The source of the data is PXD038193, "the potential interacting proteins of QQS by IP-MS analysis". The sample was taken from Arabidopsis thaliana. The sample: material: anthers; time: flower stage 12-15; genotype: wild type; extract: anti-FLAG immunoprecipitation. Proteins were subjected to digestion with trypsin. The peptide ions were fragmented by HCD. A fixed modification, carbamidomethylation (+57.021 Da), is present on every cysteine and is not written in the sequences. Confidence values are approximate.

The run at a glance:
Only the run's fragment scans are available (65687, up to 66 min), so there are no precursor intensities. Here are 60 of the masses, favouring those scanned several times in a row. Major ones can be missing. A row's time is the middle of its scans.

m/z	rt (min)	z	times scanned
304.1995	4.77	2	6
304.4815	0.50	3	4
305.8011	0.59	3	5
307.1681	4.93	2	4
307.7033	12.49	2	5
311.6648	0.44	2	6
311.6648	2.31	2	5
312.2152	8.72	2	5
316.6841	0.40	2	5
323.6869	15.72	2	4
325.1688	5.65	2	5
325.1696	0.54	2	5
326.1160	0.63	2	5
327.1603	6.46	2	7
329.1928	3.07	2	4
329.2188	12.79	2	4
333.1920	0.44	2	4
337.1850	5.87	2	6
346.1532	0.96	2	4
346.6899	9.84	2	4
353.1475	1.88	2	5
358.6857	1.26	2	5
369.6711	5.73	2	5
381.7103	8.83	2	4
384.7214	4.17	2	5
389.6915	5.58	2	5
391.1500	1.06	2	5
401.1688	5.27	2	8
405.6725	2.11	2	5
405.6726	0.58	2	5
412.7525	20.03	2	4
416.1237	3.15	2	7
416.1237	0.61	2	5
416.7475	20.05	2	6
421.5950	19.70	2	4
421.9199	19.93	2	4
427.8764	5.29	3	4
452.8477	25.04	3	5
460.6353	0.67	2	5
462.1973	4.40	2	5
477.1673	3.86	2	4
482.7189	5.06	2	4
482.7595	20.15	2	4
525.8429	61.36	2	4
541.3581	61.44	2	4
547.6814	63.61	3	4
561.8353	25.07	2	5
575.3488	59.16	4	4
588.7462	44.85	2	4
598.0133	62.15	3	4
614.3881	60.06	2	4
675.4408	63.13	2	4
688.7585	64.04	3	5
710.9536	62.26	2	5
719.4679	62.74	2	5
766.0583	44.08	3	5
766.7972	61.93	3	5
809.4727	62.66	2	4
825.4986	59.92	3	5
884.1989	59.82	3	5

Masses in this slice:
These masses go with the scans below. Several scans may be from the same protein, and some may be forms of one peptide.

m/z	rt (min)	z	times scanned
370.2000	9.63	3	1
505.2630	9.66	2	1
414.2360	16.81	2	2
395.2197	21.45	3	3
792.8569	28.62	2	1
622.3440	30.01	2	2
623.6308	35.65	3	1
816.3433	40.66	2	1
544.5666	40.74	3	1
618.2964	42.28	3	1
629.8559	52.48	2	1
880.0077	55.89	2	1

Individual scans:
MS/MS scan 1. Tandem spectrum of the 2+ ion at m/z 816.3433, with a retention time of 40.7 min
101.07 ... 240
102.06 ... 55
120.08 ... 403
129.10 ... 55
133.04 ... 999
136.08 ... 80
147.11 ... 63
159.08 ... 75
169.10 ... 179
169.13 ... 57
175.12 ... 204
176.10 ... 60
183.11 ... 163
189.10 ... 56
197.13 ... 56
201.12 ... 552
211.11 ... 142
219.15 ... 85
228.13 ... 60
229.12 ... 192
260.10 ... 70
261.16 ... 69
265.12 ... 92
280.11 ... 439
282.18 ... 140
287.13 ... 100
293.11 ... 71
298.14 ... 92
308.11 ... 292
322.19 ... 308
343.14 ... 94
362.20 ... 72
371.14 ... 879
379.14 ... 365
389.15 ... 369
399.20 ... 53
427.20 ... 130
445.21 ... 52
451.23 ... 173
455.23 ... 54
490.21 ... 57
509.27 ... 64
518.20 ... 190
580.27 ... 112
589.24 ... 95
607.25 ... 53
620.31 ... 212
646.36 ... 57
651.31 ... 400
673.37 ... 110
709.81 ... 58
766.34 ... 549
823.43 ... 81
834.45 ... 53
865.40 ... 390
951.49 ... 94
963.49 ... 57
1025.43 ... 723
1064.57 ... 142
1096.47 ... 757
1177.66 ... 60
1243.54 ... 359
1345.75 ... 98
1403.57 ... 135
Proposed sequence: EVCFACVDAEEFR
Match probability: 99%
From: Clathrin heavy chain 1 (CHC1, Q0WNJ6) (or a close relative)
Fragment matches:
| m/z | ion |
|---|---|
| 133.04 | immonium C(cam) |
| 371.14 | b3-H2O |
| 1096.47 | y9 |
| 1025.43 | y8 |
| 201.12 | a2 |
| 766.34 | y6 |
| 280.11 | int. CF-CO |
| 120.08 | immonium F |
| 651.31 | y5 |
| 865.40 | y7 |
| 389.15 | b3 |
| 379.14 | int. CFA |
| 1243.54 | y10 |
| 322.19 | y2 |
| 308.11 | int. CF |
| 175.12 | y1 |
| 229.12 | b2 |
| 518.20 | b4-H2O |
| 451.23 | y3 |
| 211.11 | b2-H2O |
| 1403.57 | y11 |
| 580.27 | y4 |
| 589.24 | b5-H2O |
| 260.10 | int. VC |
| 102.06 | a1 |
| 607.25 | b5 |
Probable second peptide in the scan: TGQPAILQTNVFTGGK (2+), giving y1 147.11, b2 159.08, y3 261.16, b3 287.13, y4 362.20, b5 455.23, y5 509.27, y8 823.43, y9 951.49, y10 1064.57, y11 1177.66, y13 1345.75

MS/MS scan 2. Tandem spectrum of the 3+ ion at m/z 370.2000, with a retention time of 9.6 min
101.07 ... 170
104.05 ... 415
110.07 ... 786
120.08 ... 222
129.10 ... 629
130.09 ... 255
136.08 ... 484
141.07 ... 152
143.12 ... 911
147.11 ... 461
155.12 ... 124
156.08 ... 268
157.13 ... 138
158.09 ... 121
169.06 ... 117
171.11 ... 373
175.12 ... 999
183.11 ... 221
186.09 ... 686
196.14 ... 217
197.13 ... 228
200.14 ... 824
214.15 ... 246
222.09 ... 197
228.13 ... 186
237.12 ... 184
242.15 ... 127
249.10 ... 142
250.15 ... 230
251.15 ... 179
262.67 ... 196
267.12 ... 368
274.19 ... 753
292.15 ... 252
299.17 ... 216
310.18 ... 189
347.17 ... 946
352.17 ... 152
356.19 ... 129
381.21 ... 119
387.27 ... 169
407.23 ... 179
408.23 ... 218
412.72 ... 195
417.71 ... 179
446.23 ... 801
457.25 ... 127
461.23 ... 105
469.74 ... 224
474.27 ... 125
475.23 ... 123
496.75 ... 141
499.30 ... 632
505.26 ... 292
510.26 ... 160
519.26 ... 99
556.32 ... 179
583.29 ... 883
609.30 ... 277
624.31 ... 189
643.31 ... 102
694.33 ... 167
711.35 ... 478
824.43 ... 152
Proposed sequence: VANLQHVGDR
Match probability: 99%
From: Clathrin heavy chain 1 (CHC1, Q0WNJ6) (or a close relative)
Fragment matches:
| m/z | ion |
|---|---|
| 175.12 | y1 |
| 347.17 | y3 |
| 143.12 | a2 |
| 583.29 | y5 |
| 200.14 | int. NL-CO |
| 446.23 | y4 |
| 110.07 | immonium H |
| 186.09 | int. AN |
| 711.35 | y6 |
| 171.11 | b2 |
| 505.26 | y9++ |
| 292.15 | y5++ |
| 214.15 | int. LQ-CO |
| 469.74 | y8++ |
| 299.17 | int. ANL |
| 412.72 | y7++ |
| 228.13 | int. NL |
| 101.07 | immonium Q |
| 694.33 | y6-NH3 |
| 824.43 | y7 |
| 496.75 | y9-NH3++ |
| 242.15 | int. LQ |
| 158.09 | y1-NH3 |
| 381.21 | b4-NH3 |
| 461.23 | y8-NH3++ |

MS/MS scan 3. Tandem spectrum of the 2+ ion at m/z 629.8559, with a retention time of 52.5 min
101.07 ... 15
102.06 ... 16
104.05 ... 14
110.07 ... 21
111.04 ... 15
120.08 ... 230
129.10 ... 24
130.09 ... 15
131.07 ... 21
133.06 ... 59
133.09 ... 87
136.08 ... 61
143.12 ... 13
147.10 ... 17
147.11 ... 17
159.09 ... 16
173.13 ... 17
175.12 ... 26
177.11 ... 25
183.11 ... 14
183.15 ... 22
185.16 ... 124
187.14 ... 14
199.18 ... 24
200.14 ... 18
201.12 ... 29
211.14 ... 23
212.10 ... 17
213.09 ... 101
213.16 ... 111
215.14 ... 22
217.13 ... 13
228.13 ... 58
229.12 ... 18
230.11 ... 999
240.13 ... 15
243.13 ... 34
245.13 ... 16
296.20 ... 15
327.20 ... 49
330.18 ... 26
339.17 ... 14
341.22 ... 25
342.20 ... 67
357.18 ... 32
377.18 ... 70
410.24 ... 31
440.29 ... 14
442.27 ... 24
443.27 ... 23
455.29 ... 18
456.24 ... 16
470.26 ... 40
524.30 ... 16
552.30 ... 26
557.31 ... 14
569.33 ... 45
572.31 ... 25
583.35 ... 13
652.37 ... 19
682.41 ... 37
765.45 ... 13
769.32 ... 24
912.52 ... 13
Proposed sequence: VLEINLVTFPN
Match probability: 99%
From: Clathrin heavy chain 1 (CHC1, Q0WNJ6) (or a close relative)
Fragment matches:
| m/z | ion |
|---|---|
| 230.11 | y2 |
| 120.08 | immonium F |
| 185.16 | a2 |
| 213.16 | b2 |
| 213.09 | y2-NH3 |
| 377.18 | y3 |
| 342.20 | b3 |
| 133.06 | y1 |
| 228.13 | int. IN |
| 327.20 | int. NLV |
| 569.33 | b5 |
| 470.26 | int. LEIN |
| 682.41 | b6 |
| 243.13 | int. LE |
| 357.18 | int. EIN |
| 201.12 | int. VT |
| 552.30 | b5-NH3 |
| 341.22 | int. INL |
| 215.14 | int. LE-CO |
| 200.14 | int. IN-CO |
| 455.29 | b4 |
| 173.13 | int. VT-CO |
| 212.10 | y2-H2O |
| 102.06 | immonium E |
| 245.13 | int. FP |
| 183.11 | int. VT-H2O |
| 440.29 | int. INLV |
| 339.17 | int. EIN-H2O |
| 217.13 | int. FP-CO |

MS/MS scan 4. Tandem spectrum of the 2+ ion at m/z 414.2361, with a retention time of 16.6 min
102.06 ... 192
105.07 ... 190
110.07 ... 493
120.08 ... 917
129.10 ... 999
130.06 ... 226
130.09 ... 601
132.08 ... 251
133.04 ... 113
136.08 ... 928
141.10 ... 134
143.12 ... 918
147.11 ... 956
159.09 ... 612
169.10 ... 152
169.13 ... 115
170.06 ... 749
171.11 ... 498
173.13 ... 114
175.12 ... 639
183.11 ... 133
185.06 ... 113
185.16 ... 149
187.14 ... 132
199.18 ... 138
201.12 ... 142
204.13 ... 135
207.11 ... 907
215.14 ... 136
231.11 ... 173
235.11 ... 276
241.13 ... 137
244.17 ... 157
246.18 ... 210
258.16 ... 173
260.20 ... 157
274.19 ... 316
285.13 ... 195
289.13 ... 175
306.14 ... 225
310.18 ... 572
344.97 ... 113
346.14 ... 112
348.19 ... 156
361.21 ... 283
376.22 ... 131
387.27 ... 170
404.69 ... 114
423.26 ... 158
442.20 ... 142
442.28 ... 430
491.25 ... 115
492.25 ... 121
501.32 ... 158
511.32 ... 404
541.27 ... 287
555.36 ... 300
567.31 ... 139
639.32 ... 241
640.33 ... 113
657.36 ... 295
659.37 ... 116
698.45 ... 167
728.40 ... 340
Proposed sequence: VAAYIYK
Match probability: 99%
From: Clathrin heavy chain 1 (CHC1, Q0WNJ6) (or a close relative)
Fragment matches:
| m/z | ion |
|---|---|
| 129.10 | y1-H2O |
| 147.11 | y1 |
| 136.08 | immonium Y |
| 143.12 | a2 |
| 130.09 | y1-NH3 |
| 310.18 | y2 |
| 171.11 | b2 |
| 728.40 | y6 |
| 657.36 | y5 |
| 306.14 | int. AAY |
| 423.26 | y3 |
| 348.19 | int. AYI |
| 640.33 | y5-NH3 |

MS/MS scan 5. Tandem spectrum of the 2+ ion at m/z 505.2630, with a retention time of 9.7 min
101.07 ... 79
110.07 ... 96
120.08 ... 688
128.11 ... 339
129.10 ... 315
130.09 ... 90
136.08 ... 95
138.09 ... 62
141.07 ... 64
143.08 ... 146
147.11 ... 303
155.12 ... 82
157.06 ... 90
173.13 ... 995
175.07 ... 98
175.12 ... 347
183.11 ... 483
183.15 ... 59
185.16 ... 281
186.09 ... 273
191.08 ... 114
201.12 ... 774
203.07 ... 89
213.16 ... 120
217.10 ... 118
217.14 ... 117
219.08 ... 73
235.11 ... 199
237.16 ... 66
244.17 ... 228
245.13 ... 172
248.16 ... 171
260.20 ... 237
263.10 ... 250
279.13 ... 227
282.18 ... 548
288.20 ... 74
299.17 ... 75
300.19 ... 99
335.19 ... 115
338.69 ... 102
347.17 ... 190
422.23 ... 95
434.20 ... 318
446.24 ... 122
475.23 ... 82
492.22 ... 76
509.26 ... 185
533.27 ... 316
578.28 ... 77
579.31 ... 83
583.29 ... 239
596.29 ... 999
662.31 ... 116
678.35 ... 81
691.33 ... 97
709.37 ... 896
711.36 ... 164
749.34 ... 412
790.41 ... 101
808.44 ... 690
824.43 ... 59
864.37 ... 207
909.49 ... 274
Against scan 2, the neutral mass is about 99.07 Da lighter. Recurring here: that scan's y1, y3, y4, y5, y6 and y7.
Proposed sequence: ANLQHVGDR
Match probability: 90%
From: Clathrin heavy chain 1 (CHC1, Q0WNJ6) (or a close relative)
Fragment matches:
| m/z | ion |
|---|---|
| 175.12 | y1 |
| 186.09 | b2 |
| 583.29 | y5 |
| 347.17 | y3 |
| 711.36 | y6 |
| 446.24 | y4 |
| 110.07 | immonium H |
| 101.07 | immonium Q |
| 299.17 | b3 |
| 824.43 | y7 |

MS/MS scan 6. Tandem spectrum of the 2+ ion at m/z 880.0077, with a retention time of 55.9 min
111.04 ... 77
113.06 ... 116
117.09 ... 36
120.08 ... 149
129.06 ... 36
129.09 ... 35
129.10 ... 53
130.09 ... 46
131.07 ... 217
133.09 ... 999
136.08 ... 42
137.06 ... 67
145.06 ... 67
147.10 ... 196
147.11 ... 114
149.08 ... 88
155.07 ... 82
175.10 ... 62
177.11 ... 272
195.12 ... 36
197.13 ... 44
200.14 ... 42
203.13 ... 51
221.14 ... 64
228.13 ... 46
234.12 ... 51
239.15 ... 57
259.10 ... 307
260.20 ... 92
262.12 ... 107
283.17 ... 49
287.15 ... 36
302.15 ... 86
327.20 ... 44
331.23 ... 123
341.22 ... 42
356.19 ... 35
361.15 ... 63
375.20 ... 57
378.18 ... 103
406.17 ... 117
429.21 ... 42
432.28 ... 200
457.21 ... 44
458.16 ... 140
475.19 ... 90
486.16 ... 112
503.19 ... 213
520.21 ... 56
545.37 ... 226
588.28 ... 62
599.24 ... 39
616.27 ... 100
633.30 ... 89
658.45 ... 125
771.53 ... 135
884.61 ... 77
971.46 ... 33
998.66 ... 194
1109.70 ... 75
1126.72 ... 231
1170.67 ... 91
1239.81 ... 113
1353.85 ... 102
Proposed sequence: SGNFNLQNLLILTAIK
Match probability: 99%
From: Clathrin heavy chain 1 (CHC1, Q0WNJ6) (or a close relative)
Fragment matches:
| m/z | ion |
|---|---|
| 259.10 | b3 |
| 1126.72 | y10 |
| 545.37 | y5 |
| 503.19 | b5-NH3 |
| 432.28 | y4 |
| 998.66 | y9 |
| 120.08 | immonium F |
| 771.53 | y7 |
| 658.45 | y6 |
| 331.23 | y3 |
| 406.17 | b4 |
| 147.11 | y1 |
| 1239.81 | y11 |
| 262.12 | int. NF |
| 378.18 | a4 |
| 1353.85 | y12 |
| 616.27 | b6-NH3 |
| 260.20 | y2 |
| 633.30 | b6 |
| 884.61 | y8 |
| 1109.70 | y10-NH3 |
| 145.06 | b2 |
| 375.20 | int. FNL |
| 520.21 | b5 |
| 129.10 | y1-H2O |
| 234.12 | int. NF-CO |
| 228.13 | int. NL |
| 130.09 | y1-NH3 |
| 200.14 | int. NL-CO |
| 341.22 | int. NLL |
| 356.19 | int. NLQ |
| 971.46 | b9-NH3 |

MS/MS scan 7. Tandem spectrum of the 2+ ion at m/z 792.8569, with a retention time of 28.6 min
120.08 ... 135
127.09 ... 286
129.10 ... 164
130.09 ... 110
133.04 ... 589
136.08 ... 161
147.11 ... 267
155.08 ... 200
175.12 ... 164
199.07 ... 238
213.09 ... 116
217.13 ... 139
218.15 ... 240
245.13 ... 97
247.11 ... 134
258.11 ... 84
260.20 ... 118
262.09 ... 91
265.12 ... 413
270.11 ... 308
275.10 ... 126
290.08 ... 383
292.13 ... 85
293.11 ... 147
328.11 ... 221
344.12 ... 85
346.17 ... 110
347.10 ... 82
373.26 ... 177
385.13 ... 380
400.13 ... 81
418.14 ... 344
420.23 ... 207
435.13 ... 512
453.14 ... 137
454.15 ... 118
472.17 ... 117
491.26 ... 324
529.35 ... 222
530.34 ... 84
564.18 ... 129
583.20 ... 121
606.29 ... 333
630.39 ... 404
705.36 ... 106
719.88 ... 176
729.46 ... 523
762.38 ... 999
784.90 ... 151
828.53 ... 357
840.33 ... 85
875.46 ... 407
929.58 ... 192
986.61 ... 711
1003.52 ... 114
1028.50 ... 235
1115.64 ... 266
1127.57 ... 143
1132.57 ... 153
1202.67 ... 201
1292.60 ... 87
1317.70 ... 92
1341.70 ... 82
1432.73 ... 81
Proposed sequence: EYCEQLGVDACIK
Match probability: 99%
From: Clathrin heavy chain 1 (CHC1, Q0WNJ6) (or a close relative)
Fragment matches:
| m/z | ion |
|---|---|
| 762.38 | y7 |
| 133.04 | immonium C(cam) |
| 435.13 | b3-H2O |
| 265.12 | a2 |
| 875.46 | y8 |
| 418.14 | int. CEQ |
| 606.29 | y5 |
| 491.26 | y4 |
| 147.11 | y1 |
| 420.23 | y3 |
| 129.10 | y1-H2O |
| 136.08 | immonium Y |
| 1132.57 | y10 |
| 293.11 | b2 |
| 453.14 | b3 |
| 564.18 | b4-H2O |
| 275.10 | b2-H2O |
| 260.20 | y2 |
| 1003.52 | y9 |
| 130.09 | y1-NH3 |
| 705.36 | y6 |
| 1292.60 | y11 |
| 347.10 | int. DAC |
| 400.13 | int. CEQ-H2O |
Probable second peptide in the scan: FPTLVSHQESLEAK (2+), giving y2 218.15, b2 245.13, b3 346.17, y9 1028.50, y10 1127.57, y12 1341.70

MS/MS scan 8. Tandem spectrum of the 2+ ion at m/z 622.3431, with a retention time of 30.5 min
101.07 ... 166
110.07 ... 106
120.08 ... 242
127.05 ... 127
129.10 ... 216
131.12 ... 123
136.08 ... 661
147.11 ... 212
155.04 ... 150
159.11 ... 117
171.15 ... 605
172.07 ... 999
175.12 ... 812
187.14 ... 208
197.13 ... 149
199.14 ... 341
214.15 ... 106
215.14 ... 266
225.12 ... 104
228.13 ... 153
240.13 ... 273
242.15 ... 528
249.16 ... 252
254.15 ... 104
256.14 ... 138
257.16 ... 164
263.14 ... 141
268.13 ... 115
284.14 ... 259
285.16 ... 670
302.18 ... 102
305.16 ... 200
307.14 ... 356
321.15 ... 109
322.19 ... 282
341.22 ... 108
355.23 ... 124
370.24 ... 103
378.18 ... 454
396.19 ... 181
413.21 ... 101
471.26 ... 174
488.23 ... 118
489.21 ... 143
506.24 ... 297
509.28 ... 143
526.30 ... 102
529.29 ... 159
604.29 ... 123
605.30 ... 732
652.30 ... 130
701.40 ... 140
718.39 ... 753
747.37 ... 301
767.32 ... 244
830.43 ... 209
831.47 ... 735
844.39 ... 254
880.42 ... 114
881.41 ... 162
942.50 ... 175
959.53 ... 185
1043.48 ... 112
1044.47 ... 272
Proposed sequence: GNLQIIVQACK
Match probability: 99%
From: Clathrin heavy chain 1 (CHC1, Q0WNJ6) (or a close relative)
Fragment matches:
| m/z | ion |
|---|---|
| 172.07 | b2 |
| 718.39 | y6 |
| 831.47 | y7 |
| 605.30 | y5 |
| 285.16 | b3 |
| 242.15 | int. LQ |
| 378.18 | y3 |
| 307.14 | y2 |
| 506.24 | y4 |
| 129.10 | y1-H2O |
| 147.11 | y1 |
| 959.53 | y8 |
| 396.19 | b4-NH3 |
| 942.50 | y8-NH3 |
| 101.07 | immonium Q |
| 257.16 | a3 |
| 228.13 | int. NL |
| 155.04 | b2-NH3 |
| 509.28 | b5-NH3 |
| 489.21 | y4-NH3 |
| 355.23 | int. LQI |
| 488.23 | y4-H2O |
| 268.13 | b3-NH3 |
| 341.22 | int. IVQ |
| 214.15 | int. LQ-CO |
| 526.30 | b5 |
| 413.21 | b4 |
Probable second peptide in the scan: VVYIDQSDFR (2+), giving y1 175.12, b2 199.14, y2 322.19, y5 652.30, y6 767.32, y7 880.42, y8 1043.48

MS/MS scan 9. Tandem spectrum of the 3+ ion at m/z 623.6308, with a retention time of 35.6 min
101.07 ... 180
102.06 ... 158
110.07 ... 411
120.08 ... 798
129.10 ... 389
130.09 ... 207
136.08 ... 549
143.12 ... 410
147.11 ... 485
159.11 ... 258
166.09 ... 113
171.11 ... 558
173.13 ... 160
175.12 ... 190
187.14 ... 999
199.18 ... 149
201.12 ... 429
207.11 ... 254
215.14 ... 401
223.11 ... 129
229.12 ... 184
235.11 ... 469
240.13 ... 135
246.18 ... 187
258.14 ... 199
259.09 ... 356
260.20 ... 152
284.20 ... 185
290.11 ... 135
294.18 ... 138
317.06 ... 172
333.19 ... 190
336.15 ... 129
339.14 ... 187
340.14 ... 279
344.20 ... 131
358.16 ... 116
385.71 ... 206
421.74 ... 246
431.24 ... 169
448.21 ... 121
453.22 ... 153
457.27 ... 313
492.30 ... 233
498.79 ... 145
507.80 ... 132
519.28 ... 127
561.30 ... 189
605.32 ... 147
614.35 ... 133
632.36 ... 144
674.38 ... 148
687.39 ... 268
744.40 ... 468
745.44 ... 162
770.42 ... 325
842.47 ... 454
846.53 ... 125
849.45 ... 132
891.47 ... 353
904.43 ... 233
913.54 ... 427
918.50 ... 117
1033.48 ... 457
Proposed sequence: LGSYLSM[+15.9949]SEDPEIHFK
Match probability: 85%
Could also be: another sequence or form 15%
From: Clathrin heavy chain 1 (CHC1, Q0WNJ6) (or a close relative)
Fragment matches:
| m/z | ion |
|---|---|
| 120.08 | immonium F |
| 171.11 | b2 |
| 136.08 | immonium Y |
| 147.11 | y1 |
| 110.07 | immonium H |
| 143.12 | a2 |
| 129.10 | y1-H2O |
| 770.42 | y6 |
| 130.09 | y1-NH3 |
| 385.71 | y6++ |
| 258.14 | b3 |
| 431.24 | y3 |
| 102.06 | immonium E |
| 294.18 | y2 |
| 240.13 | b3-H2O |

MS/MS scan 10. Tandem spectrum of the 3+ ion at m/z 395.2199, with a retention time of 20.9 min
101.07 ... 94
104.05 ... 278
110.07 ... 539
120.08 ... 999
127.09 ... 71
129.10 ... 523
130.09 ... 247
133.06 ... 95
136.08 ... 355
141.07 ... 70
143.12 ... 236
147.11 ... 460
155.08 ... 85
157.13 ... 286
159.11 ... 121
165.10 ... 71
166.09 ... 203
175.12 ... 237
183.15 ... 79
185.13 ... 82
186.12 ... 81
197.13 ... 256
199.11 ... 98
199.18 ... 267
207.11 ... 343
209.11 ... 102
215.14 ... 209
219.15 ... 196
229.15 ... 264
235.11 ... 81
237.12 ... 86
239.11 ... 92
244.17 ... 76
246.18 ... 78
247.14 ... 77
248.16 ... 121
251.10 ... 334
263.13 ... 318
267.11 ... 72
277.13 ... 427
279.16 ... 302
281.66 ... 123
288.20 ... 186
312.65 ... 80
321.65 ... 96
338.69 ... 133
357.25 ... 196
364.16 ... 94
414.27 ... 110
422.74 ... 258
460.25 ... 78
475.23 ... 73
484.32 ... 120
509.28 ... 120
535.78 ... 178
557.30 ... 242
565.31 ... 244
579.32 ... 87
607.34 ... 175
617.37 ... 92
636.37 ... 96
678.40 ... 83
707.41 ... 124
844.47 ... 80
Proposed sequence: LPEHAFLQTK
Match probability: 99%
From: Clathrin heavy chain 1 (CHC1, Q0WNJ6) (or a close relative)
Fragment matches:
| m/z | ion |
|---|---|
| 120.08 | immonium F |
| 110.07 | immonium H |
| 129.10 | y1-H2O |
| 147.11 | y1 |
| 422.74 | y7++ |
| 130.09 | y1-NH3 |
| 535.78 | y9++ |
| 707.41 | y6 |
| 248.16 | y2 |
| 636.37 | y5 |
| 101.07 | immonium Q |
| 364.16 | int. PEH |
| 844.47 | y7 |
| 183.15 | a2 |
| 460.25 | int. AFLQ |

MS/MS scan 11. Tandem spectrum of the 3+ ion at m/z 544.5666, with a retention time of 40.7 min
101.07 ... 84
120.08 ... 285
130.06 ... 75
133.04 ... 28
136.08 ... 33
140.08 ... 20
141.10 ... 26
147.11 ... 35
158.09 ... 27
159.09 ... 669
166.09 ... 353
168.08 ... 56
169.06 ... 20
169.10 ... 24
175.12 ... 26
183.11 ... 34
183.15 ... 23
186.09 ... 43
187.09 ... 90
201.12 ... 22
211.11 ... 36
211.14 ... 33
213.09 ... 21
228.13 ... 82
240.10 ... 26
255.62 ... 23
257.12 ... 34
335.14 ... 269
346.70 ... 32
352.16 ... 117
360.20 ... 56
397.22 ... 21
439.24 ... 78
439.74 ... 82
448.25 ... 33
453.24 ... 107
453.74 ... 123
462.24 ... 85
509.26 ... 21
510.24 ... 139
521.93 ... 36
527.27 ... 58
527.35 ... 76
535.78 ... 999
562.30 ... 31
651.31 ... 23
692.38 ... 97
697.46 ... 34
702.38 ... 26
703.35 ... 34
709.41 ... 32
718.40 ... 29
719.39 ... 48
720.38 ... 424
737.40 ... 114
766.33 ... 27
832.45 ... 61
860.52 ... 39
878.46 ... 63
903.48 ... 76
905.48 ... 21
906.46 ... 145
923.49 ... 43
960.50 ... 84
Same neutral mass as scan 1, at another charge and at about the same time. The peaks in common include that scan's y1, y5 and y6.
Proposed sequence: EVCFACVDAEEFR
Match probability: 90%
From: Clathrin heavy chain 1 (CHC1, Q0WNJ6) (or a close relative)
Fragment matches:
| m/z | ion |
|---|---|
| 120.08 | immonium F |
| 211.11 | b2-H2O |
| 133.04 | immonium C(cam) |
| 158.09 | y1-NH3 |
| 766.33 | y6 |
| 175.12 | y1 |
| 651.31 | y5 |
| 201.12 | a2 |

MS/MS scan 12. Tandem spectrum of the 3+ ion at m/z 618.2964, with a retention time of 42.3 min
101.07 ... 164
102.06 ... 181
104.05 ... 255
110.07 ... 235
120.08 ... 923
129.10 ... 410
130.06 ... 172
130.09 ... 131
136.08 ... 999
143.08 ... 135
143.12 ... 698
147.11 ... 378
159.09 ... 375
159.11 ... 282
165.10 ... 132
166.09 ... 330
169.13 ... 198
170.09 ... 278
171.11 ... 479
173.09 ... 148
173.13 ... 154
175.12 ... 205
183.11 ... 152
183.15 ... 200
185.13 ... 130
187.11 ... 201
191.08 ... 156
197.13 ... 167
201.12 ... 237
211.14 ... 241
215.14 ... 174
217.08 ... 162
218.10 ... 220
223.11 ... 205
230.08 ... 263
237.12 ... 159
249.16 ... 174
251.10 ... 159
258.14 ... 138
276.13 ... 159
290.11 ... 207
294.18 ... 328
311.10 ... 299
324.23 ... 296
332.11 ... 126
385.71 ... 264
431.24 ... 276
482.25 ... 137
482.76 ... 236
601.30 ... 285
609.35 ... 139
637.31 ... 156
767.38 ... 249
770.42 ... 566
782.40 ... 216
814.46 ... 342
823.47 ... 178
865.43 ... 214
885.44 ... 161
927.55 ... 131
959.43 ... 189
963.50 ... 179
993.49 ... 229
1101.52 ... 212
Compared with scan 9, the neutral mass is about 16.00 Da lighter. Shared peaks include scan 9's b2, b3, y1, y2, y3, y6 and y6++.
Proposed sequence: LGSYLSMSEDPEIHFK
Match probability: 99%
From: Clathrin heavy chain 1 (CHC1, Q0WNJ6) (or a close relative)
Fragment matches:
| m/z | ion |
|---|---|
| 136.08 | immonium Y |
| 120.08 | immonium F |
| 143.12 | a2 |
| 770.42 | y6 |
| 171.11 | b2 |
| 129.10 | y1-H2O |
| 147.11 | y1 |
| 294.18 | y2 |
| 431.24 | y3 |
| 385.71 | y6++ |
| 104.05 | immonium M |
| 110.07 | immonium H |
| 1101.52 | y9 |
| 102.06 | immonium E |
| 885.44 | y7 |
| 258.14 | b3 |
| 130.09 | y1-NH3 |
| 332.11 | int. SED |

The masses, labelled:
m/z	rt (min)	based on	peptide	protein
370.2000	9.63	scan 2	VANLQHVGDR	CHC1 (or a close relative)
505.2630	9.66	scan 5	ANLQHVGDR	CHC1 (or a close relative)
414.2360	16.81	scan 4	VAAYIYK	CHC1 (or a close relative)
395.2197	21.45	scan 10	LPEHAFLQTK	CHC1 (or a close relative)
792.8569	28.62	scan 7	EYCEQLGVDACIK	CHC1 (or a close relative)
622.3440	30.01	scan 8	GNLQIIVQACK	CHC1 (or a close relative)
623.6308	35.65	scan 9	LGSYLSM[+15.9949]SEDPEIHFK	CHC1 (or a close relative)
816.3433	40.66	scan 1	EVCFACVDAEEFR	CHC1 (or a close relative)
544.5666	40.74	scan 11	EVCFACVDAEEFR	CHC1 (or a close relative)
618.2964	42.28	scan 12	LGSYLSMSEDPEIHFK	CHC1 (or a close relative)
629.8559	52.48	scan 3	VLEINLVTFPN	CHC1 (or a close relative)
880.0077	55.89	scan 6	SGNFNLQNLLILTAIK	CHC1 (or a close relative)

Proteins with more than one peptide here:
- Scans 1, 2, 3, 4, 5, 6, 7, 8, 9, 10, 11 and 12: 10 peptides of Clathrin heavy chain 1 (CHC1, Q0WNJ6). These scans cover residues 588-608, 691-714, 729-744, 1033-1048, 1209-1218, 1269-1281 and 1524-1530 of its 1705 residues. Each could also come from a close relative.